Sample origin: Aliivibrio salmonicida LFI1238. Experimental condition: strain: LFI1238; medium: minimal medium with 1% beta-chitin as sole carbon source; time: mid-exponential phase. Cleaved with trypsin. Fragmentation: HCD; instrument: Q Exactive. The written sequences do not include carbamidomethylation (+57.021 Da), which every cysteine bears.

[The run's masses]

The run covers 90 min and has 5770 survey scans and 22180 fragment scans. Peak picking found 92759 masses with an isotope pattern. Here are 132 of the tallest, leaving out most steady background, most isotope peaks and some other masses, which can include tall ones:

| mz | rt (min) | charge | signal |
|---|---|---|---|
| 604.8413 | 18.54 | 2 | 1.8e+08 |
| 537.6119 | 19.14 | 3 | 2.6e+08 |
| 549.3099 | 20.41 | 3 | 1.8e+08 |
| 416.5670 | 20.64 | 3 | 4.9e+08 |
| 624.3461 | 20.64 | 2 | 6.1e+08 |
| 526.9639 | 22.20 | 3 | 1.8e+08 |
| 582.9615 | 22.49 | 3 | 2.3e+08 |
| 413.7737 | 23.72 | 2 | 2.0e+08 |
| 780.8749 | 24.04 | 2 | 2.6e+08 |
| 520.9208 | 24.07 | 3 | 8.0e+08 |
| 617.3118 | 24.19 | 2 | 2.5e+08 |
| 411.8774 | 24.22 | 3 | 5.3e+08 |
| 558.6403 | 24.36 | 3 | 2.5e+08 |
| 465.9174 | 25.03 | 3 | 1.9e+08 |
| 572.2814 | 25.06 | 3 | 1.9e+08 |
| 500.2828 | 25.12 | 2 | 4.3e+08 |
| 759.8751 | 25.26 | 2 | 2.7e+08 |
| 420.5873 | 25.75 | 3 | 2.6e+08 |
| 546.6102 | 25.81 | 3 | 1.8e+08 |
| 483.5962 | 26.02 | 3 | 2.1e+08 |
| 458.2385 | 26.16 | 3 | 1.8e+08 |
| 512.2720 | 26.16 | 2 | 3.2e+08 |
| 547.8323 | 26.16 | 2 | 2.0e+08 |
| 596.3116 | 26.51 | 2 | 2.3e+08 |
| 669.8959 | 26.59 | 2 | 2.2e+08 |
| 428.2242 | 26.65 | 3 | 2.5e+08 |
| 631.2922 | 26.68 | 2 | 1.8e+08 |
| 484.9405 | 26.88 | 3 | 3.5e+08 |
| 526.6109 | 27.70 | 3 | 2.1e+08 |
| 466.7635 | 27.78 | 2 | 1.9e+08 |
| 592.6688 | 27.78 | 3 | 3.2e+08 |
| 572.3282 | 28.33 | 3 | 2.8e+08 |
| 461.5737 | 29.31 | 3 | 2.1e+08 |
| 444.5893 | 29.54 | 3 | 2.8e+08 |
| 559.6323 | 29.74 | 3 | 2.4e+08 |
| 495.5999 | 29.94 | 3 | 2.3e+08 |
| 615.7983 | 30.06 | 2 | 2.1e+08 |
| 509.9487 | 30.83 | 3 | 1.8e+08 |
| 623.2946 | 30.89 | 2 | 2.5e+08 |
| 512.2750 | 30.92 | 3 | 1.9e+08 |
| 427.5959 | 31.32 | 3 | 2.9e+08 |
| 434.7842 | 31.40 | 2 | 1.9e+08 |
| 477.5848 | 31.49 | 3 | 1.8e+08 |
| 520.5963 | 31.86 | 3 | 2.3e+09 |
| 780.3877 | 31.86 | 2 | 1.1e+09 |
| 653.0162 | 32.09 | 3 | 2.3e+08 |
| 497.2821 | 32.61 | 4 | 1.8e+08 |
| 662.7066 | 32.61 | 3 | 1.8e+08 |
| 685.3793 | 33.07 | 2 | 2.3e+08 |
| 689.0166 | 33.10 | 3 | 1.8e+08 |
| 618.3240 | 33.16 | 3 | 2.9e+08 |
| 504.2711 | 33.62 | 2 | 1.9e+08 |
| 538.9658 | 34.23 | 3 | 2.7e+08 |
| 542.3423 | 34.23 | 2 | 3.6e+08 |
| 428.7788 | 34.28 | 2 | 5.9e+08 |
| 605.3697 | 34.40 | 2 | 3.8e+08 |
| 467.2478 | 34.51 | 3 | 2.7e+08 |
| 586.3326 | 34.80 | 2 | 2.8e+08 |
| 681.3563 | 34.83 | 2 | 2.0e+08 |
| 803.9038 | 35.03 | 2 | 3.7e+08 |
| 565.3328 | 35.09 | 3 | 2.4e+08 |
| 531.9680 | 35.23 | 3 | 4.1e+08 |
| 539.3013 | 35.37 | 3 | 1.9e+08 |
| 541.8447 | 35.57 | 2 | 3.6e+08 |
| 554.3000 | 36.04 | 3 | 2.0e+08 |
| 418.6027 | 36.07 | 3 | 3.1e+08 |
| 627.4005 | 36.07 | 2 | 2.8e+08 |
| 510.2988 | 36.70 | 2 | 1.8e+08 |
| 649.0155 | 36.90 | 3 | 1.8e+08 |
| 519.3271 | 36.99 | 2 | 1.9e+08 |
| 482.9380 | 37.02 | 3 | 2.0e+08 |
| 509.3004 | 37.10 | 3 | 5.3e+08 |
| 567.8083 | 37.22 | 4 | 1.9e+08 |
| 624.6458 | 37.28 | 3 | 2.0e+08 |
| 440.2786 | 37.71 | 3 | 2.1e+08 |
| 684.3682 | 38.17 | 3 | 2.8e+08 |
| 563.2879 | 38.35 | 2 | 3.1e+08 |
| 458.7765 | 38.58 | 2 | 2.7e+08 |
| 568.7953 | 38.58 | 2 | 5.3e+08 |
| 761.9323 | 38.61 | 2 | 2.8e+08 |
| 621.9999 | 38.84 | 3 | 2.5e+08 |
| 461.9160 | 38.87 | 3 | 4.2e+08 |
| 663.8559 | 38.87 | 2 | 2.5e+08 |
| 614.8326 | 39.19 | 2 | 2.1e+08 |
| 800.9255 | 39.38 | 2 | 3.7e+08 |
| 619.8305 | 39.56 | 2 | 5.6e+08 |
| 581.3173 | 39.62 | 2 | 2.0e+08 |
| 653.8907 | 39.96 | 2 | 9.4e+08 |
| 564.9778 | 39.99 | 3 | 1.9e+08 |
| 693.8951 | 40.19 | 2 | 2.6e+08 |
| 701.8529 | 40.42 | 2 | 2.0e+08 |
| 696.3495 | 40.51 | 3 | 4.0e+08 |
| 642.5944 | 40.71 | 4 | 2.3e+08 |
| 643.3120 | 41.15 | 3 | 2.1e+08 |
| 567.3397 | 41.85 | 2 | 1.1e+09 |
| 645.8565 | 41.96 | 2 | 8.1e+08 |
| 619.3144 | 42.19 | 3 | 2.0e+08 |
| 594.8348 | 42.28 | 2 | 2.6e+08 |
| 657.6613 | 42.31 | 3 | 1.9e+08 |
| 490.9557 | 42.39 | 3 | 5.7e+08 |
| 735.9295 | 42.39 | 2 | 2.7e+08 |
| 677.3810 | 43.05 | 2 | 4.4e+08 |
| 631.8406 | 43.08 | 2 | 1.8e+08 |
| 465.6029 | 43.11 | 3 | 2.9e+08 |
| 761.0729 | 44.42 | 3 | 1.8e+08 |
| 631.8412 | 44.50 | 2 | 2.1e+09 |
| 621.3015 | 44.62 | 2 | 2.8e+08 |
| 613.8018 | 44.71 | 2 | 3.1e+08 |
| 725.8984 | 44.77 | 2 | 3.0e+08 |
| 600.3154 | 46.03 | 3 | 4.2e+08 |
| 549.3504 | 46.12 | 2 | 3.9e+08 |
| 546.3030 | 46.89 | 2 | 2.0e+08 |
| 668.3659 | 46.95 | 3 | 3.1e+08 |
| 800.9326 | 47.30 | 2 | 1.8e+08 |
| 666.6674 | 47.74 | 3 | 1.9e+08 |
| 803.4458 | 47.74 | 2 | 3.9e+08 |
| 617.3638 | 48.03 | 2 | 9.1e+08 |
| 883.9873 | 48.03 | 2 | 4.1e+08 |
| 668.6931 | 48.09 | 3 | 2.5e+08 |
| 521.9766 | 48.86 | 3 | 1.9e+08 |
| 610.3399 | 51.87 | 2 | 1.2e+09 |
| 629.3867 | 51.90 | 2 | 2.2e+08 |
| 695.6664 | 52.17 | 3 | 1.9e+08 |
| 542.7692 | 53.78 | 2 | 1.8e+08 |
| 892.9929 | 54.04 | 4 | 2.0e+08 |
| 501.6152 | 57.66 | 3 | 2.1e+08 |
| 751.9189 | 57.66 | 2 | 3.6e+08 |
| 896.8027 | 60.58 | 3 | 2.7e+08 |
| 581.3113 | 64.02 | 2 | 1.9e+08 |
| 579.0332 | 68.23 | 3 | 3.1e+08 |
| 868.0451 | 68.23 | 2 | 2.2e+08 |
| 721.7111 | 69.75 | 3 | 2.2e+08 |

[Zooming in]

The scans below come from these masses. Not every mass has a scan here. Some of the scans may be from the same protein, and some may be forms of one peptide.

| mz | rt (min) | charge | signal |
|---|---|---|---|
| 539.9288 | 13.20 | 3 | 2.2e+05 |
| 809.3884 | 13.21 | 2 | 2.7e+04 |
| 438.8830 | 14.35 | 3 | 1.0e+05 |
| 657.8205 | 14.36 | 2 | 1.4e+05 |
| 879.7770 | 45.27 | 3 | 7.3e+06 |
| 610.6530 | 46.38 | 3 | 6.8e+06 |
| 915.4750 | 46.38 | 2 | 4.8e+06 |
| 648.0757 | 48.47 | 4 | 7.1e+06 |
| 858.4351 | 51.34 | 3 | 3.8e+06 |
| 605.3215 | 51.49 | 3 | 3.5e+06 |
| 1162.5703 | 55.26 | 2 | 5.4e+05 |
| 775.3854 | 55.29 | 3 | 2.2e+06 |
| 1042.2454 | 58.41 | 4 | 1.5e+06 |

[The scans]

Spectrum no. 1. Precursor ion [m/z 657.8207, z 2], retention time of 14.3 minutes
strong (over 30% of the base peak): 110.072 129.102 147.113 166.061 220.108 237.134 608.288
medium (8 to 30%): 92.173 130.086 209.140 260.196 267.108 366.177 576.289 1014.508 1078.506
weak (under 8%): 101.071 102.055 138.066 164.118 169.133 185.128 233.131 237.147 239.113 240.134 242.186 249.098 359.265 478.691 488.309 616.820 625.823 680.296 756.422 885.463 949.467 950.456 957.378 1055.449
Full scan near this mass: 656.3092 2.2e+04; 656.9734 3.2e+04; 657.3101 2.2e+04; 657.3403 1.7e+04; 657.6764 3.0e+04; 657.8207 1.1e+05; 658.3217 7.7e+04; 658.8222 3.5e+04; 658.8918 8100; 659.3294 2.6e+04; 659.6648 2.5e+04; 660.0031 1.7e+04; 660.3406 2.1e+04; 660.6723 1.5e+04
Interpreted peaks:
- E immonium, 102.055
- H immonium, 110.072
- y1-H2O+, 129.102
- y1-NH3+, 130.086
- y1+, 147.113
- a2+, 209.140
- b2+, 237.134
- int HE-CO, 239.113
- y2-H2O+, 242.186
- int HE-H2O, 249.098
- y2+, 260.196
- int HE, 267.108
- y3+, 359.265
- b3+, 366.177
- b8++, 478.691
- y4+, 488.309
- y10-CH4SO++, 576.289
- y10++, 608.288
- p-CH4SO++, 625.823
- b6+, 680.296
- y7-CH4SO+, 756.422
- y8-CH4SO+, 885.463
- y8+, 949.467
- y9-CH4SO+, 1014.508
- b9+, 1055.449
- y9+, 1078.506
First choice: VHEENAM(ox)EVLK, probability 99%
Protein: Cystathionine gamma-synthase (O-succinylhomoserin (Thiol)-lyase) (metB, B6EMM7)

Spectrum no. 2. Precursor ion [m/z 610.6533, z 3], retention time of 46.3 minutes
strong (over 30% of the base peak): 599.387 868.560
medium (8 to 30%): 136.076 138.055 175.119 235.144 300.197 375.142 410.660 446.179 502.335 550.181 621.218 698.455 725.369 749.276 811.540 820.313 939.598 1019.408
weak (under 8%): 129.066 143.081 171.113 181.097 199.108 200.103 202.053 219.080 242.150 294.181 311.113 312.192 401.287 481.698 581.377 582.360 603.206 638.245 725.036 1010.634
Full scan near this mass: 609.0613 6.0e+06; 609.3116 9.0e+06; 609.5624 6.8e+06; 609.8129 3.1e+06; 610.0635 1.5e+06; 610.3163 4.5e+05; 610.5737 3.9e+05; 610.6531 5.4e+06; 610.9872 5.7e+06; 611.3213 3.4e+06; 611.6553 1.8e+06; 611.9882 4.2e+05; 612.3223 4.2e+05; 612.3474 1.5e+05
Interpreted peaks:
- int AG, 129.066
- int AA, 143.081
- int GL, 171.113
- y1+, 175.119
- int PT-H2O, 181.097
- int PT, 199.108
- int AQ, 200.103
- b2+, 219.080
- int AGL, 242.150
- int PTL-H2O, 294.181
- y5++, 300.197
- int PTL, 312.192
- y3+, 401.287
- y4+, 502.335
- b5+, 550.181
- y5-H2O+, 581.377
- y5-NH3+, 582.360
- y5+, 599.387
- b6-H2O+, 603.206
- b6+, 621.218
- y6+, 698.455
- b7+, 749.276
- y7+, 811.540
- b8+, 820.313
- y8+, 868.560
- y9+, 939.598
- y10+, 1010.634
- b11+, 1019.408
First choice: AM(ox)SDEAQAAAGLVPTLLR, probability 99%
Protein: Cystathionine gamma-synthase (O-succinylhomoserin (Thiol)-lyase) (metB, B6EMM7)

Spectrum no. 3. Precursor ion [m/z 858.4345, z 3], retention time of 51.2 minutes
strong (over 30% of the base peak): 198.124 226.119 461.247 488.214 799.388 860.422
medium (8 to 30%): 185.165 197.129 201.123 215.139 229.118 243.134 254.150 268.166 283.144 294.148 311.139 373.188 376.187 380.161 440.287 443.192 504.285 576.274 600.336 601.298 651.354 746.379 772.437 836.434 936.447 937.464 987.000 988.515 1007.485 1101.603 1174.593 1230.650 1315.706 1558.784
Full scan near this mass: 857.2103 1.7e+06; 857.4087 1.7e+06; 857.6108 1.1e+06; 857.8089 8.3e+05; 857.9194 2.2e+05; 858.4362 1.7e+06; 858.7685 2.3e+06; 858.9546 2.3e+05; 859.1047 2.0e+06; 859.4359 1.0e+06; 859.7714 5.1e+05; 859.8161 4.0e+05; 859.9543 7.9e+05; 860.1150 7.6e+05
Interpreted peaks:
- a2+, 283.144
- b2+, 311.139
- b3-H2O+, 380.161
- y7+, 799.388
- y8+, 936.447
- y9+, 1007.485
First choice: YFSLAESLGGVESLIAHPGTMTHR, probability 60%
Protein: Cystathionine gamma-synthase (O-succinylhomoserin (Thiol)-lyase) (metB, B6EMM7), if the peptide is right

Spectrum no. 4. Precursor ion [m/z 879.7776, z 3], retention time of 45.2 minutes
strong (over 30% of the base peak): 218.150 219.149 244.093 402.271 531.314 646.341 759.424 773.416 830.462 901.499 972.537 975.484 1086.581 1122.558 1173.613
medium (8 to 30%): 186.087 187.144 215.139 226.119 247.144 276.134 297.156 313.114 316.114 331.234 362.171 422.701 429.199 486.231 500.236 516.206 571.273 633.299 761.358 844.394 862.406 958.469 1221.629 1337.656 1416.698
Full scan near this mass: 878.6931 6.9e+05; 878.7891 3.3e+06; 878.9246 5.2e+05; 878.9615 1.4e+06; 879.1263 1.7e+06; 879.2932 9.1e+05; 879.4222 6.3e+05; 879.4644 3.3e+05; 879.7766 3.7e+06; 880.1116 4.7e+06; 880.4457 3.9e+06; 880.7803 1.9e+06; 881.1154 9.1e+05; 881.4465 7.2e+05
Interpreted peaks:
- b2+, 186.087
- int TL-CO, 187.144
- int TL, 215.139
- y2+, 218.150
- int FV-CO, 219.149
- int DQ, 244.093
- int FV, 247.144
- int FQ, 276.134
- b3-NH3+, 297.156
- int DEA, 316.114
- y3+, 331.234
- int FVD, 362.171
- y4+, 402.271
- b8-H2O++, 422.701
- int ALDE, 429.199
- b5+, 486.231
- y5+, 531.314
- b6+, 633.299
- y6+, 646.341
- y7+, 759.424
- b7+, 761.358
- y8+, 830.462
- b8-H2O+, 844.394
- b8+, 862.406
- y9+, 901.499
- b9-NH3+, 958.469
- y10+, 972.537
- b9+, 975.484
- y11+, 1086.581
- b10+, 1122.558
- y12+, 1173.613
- b11+, 1221.629
- y14+, 1416.698
First choice: ANKGDFQTLFVDQSNAAALDEALAK, probability 99%
Protein: Cystathionine gamma-synthase (O-succinylhomoserin (Thiol)-lyase) (metB, B6EMM7)

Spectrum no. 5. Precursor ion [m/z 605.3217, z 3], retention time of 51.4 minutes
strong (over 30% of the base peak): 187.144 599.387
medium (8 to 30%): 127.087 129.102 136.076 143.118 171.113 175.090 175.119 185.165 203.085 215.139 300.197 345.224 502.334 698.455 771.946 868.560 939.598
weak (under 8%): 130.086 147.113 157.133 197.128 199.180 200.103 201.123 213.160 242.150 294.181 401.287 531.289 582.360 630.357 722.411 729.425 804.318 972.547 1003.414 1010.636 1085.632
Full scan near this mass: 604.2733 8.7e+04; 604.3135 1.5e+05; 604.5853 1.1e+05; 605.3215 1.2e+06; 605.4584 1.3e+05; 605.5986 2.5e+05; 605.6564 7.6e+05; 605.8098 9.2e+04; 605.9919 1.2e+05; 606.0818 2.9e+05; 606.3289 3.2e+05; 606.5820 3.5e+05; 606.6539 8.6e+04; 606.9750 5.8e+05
Against scan 2, the neutral mass is about 15.99 Da lighter. Recurring here: scan 2's y3+, y4+, y5+, y5++, y6+, y8+, y9+ and y10+. Shifted by that mass: scan 2's b2+ to 203.085, b8+ to 804.318, b11+ to 1003.414.
Interpreted peaks:
- int GL-CO, 143.118
- int GL, 171.113
- a2+, 175.090
- y1+, 175.119
- int LV-CO, 185.165
- int TL-CO, 187.144
- int VP, 197.128
- int AQ, 200.103
- b2+, 203.085
- int LV, 213.160
- int TL, 215.139
- int AGL, 242.150
- y5++, 300.197
- y3+, 401.287
- y4+, 502.334
- y5-NH3+, 582.360
- y5+, 599.387
- y6+, 698.455
- b8+, 804.318
- y8+, 868.560
- y9+, 939.598
- b11+, 1003.414
- y10+, 1010.636
First choice: AMSDEAQAAAGLVPTLLR, probability 99%
Protein: Cystathionine gamma-synthase (O-succinylhomoserin (Thiol)-lyase) (metB, B6EMM7)

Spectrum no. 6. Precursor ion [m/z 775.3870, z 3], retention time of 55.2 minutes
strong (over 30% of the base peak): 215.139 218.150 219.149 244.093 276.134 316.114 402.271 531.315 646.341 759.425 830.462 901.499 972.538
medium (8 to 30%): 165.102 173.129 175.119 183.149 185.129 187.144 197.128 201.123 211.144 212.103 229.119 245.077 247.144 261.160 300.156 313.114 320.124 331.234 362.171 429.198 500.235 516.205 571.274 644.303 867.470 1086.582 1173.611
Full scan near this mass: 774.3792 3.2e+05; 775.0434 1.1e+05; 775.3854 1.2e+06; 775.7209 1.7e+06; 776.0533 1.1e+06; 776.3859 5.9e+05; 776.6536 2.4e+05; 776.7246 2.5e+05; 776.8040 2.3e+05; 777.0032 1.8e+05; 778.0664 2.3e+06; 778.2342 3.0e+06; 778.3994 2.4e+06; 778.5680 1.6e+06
Relative to scan 4, this peptide measures about 313.17 Da lighter. Shared peaks include that scan's y5+, y6+, y7+, y8+, y9+, y10+, y11+ and y12+. Shifted by that mass: that scan's b6+ to 320.124 (b3+ here).
Interpreted peaks:
- int AL, 185.129
- int TL-CO, 187.144
- int TL-H2O, 197.128
- y2-NH3+, 201.123
- int TL, 215.139
- y2+, 218.150
- int FV-CO, 219.149
- int LD, 229.119
- int DQ, 244.093
- int DE, 245.077
- int FV, 247.144
- int LF, 261.160
- int FQ, 276.134
- int ALD, 300.156
- int DEA, 316.114
- b3+, 320.124
- y3+, 331.234
- int FVD, 362.171
- y4+, 402.271
- int ALDE, 429.198
- y5+, 531.315
- b6-H2O+, 644.303
- y6+, 646.341
- y7+, 759.425
- y8+, 830.462
- y9+, 901.499
- y10+, 972.538
- y11+, 1086.582
- y12+, 1173.611
First choice: GDFQTLFVDQSNAAALDEALAK, probability 99%
Protein: Cystathionine gamma-synthase (O-succinylhomoserin (Thiol)-lyase) (metB, B6EMM7)

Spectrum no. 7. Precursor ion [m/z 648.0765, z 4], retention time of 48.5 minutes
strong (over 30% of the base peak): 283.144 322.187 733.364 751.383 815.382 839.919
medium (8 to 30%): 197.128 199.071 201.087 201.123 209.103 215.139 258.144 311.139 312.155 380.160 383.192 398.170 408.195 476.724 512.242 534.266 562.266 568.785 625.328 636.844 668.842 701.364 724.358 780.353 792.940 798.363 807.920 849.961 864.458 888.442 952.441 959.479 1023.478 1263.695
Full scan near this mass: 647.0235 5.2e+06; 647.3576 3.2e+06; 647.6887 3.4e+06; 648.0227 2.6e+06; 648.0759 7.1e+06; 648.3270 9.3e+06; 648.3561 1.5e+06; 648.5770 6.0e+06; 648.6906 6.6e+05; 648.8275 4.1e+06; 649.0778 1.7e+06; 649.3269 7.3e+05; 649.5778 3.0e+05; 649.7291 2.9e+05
Interpreted peaks:
- int AE, 201.087
- int SL, 201.123
- int AH, 209.103
- int SLG, 258.144
- a2+, 283.144
- b2+, 311.139
- int IAH, 322.187
- b3-H2O+, 380.160
- b3+, 398.170
- y7++, 408.195
- y8++, 476.724
- y9++, 512.242
- y10++, 568.785
- y11++, 625.328
- y12-CH4SO++, 636.844
- y12++, 668.842
- y13-CH4SO++, 701.364
- y13-H2O++, 724.358
- y13++, 733.364
- y7-CH4SO+, 751.383
- b7-H2O+, 780.353
- b7+, 798.363
- y16-CH4SO++, 807.920
- y7+, 815.382
- y16++, 839.919
- y8-CH4SO+, 888.442
- y8+, 952.441
- y9-CH4SO+, 959.479
- y9+, 1023.478
First choice: YFSLAESLGGVESLIAHPGTM(ox)THR, probability 90%
Protein: Cystathionine gamma-synthase (O-succinylhomoserin (Thiol)-lyase) (metB, B6EMM7)

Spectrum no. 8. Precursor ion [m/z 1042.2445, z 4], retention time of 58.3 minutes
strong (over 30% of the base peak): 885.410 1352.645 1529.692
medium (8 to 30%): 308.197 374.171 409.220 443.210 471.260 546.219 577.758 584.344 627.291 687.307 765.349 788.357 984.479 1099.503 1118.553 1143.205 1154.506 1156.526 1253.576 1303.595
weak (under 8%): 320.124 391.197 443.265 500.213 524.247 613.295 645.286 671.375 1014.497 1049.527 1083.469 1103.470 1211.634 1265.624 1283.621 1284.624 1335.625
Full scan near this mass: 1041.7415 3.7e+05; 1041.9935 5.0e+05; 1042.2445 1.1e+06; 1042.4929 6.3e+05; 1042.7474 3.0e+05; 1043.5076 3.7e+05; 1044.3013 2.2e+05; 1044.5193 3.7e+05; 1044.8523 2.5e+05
Interpreted peaks:
- int PPI, 308.197
- int FGD, 320.124
- int FPE, 374.171
- y3+, 409.220
- y7++, 443.210
- int PPIY, 471.260
- y4+, 524.247
- int PEFGD, 546.219
- b11++, 577.758
- int PPIYL, 584.344
- b12++, 627.291
- int PEFGDV, 645.286
- int PPIYLS, 671.375
- y5+, 687.307
- y13++, 765.349
- y6+, 788.357
- y7+, 885.410
- y8+, 984.479
- b10+, 1083.469
- y9+, 1099.503
- b11+, 1154.506
- y10+, 1156.526
- b12+, 1253.576
- y11+, 1303.595
- b13-NH3+, 1335.625
- b13+, 1352.645
- y13+, 1529.692
First choice: TGIETDSQHNAVVPPIYLSTNYSFPEFGDVPTYDYAR via the M+2 peak, probability 85%; TGIETDSQHNAVVPPIYLSTN(deam)YSFPEFGDVPTYDYAR via the M+1 peak, probability 5%
Protein: Cystathionine gamma-synthase (O-succinylhomoserin (Thiol)-lyase) (metB, B6EMM7)

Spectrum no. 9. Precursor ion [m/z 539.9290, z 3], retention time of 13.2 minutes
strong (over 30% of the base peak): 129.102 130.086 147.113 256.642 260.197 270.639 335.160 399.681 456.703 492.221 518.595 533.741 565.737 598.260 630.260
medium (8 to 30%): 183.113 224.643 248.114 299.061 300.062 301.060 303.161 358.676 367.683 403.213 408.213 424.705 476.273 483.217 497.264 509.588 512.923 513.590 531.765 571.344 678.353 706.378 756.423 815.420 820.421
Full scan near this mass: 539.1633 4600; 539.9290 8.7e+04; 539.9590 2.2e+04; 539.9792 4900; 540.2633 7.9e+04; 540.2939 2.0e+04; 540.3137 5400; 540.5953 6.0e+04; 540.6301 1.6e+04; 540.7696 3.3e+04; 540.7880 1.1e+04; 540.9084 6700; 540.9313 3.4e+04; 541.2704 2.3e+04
Against scan 1, this peptide measures about 303.14 Da heavier. The peaks in common include scan 1's y1+ and y2+. Shifted by that mass, divided by the ion's charge: scan 1's b8++ to 630.260 (b10++ here).
Interpreted peaks:
- y1-H2O+, 129.102
- y1-NH3+, 130.086
- y1+, 147.113
- y2+, 260.197
- b4++, 270.639
- b5++, 335.160
- b6++, 399.681
- b3+, 403.213
- b7++, 456.703
- b4-CH4SO+, 476.273
- b8-H2O++, 483.217
- b8++, 492.221
- p-CH4SO+++, 518.595
- b9++, 565.737
- y5-CH4SO+, 571.344
- b10++, 630.260
- y6+, 706.378
- y7-CH4SO+, 756.423
- y7+, 820.421
First choice: M(ox)RVHEENAM(ox)EVLK, probability 99%
Protein: Cystathionine gamma-synthase (O-succinylhomoserin (Thiol)-lyase) (metB, B6EMM7)

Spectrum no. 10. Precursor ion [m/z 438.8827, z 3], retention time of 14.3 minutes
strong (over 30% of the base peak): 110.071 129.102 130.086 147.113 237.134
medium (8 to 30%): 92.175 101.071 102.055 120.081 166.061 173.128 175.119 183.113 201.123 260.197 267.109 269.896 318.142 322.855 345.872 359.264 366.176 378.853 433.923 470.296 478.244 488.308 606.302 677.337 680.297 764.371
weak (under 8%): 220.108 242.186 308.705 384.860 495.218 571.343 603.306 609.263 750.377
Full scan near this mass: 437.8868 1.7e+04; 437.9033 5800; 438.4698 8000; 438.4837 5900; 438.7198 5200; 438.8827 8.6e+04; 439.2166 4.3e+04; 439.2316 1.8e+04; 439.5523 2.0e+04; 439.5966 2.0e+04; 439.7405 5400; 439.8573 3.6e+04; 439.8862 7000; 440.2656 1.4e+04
The same neutral mass as scan 1, in a different charge state and at about the same time. Shared peaks include that scan's b2+, b3+, b6+, y1+, y2+, y3+ and y4+.
Interpreted peaks:
- E immonium, 102.055
- H immonium, 110.071
- y1-H2O+, 129.102
- y1-NH3+, 130.086
- y1+, 147.113
- b2+, 237.134
- y2-H2O+, 242.186
- y2+, 260.197
- int HE, 267.109
- y3+, 359.264
- b3+, 366.176
- y4-H2O+, 470.296
- y4+, 488.308
- b4+, 495.218
- y5-CH4SO+, 571.343
- b5+, 609.263
- b6+, 680.297
First choice: VHEENAM(ox)EVLK, probability 99%
Protein: Cystathionine gamma-synthase (O-succinylhomoserin (Thiol)-lyase) (metB, B6EMM7)

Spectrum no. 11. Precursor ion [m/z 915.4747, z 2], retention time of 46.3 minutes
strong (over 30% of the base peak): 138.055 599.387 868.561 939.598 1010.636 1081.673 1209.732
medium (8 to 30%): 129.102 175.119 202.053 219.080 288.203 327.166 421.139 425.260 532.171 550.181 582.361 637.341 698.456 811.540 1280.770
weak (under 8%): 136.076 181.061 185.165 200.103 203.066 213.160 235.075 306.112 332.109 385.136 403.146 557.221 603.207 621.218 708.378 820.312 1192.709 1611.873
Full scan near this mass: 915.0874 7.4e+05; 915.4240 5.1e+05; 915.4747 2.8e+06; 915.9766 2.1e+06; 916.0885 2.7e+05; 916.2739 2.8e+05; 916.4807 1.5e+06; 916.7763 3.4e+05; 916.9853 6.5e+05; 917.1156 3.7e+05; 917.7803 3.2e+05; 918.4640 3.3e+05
The same neutral mass as scan 2, in a different charge state and at about the same time. Recurring here: scan 2's b8+, y1+, y5+, y6+, y7+, y8+, y9+ and y10+.
Interpreted peaks:
- y1+, 175.119
- int LV-CO, 185.165
- int AQ, 200.103
- int SD, 203.066
- int LV, 213.160
- b2+, 219.080
- int M(ox)S, 235.075
- y2+, 288.203
- b3+, 306.112
- int SDE, 332.109
- int SDEA, 403.146
- b4+, 421.139
- b5-H2O+, 532.171
- b5+, 550.181
- b6-CH4SO+, 557.221
- y5-NH3+, 582.361
- y5+, 599.387
- b6-H2O+, 603.207
- b6+, 621.218
- y6+, 698.456
- y7+, 811.540
- b8+, 820.312
- y8+, 868.561
- y9+, 939.598
- y10+, 1010.636
- y11+, 1081.673
- y12-NH3+, 1192.709
- y12+, 1209.732
- y13+, 1280.770
- y16+, 1611.873
First choice: AM(ox)SDEAQAAAGLVPTLLR, probability 99%
Protein: Cystathionine gamma-synthase (O-succinylhomoserin (Thiol)-lyase) (metB, B6EMM7)

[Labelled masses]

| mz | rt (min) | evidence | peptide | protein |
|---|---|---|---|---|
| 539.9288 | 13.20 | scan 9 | M(ox)RVHEENAM(ox)EVLK | metB |
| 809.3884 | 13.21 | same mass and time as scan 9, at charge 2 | M(ox)RVHEENAM(ox)EVLK | metB |
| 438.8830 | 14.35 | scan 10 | VHEENAM(ox)EVLK | metB |
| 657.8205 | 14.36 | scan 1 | VHEENAM(ox)EVLK | metB |
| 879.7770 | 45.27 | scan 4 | ANKGDFQTLFVDQSNAAALDEALAK | metB |
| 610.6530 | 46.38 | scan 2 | AM(ox)SDEAQAAAGLVPTLLR | metB |
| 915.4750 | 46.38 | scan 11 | AM(ox)SDEAQAAAGLVPTLLR | metB |
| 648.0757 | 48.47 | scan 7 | YFSLAESLGGVESLIAHPGTM(ox)THR | metB |
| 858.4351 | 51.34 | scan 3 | YFSLAESLGGVESLIAHPGTMTHR (uncertain) | metB, if the peptide is right |
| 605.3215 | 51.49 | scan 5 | AMSDEAQAAAGLVPTLLR | metB |
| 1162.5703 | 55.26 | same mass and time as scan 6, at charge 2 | GDFQTLFVDQSNAAALDEALAK | metB |
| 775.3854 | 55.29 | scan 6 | GDFQTLFVDQSNAAALDEALAK | metB |
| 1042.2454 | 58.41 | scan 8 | TGIETDSQHNAVVPPIYLSTNYSFPEFGDVPTYDYAR via the M+2 peak | metB |

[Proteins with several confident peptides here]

- Scans 1, 2, 4, 5, 6, 7, 8, 9, 10 and 11: 7 peptides of Cystathionine gamma-synthase (O-succinylhomoserin (Thiol)-lyase) (metB, B6EMM7). These scans cover residues 13-49, 113-137, 253-265 and 321-362 of its 388 residues. Scan 3 may belong here too.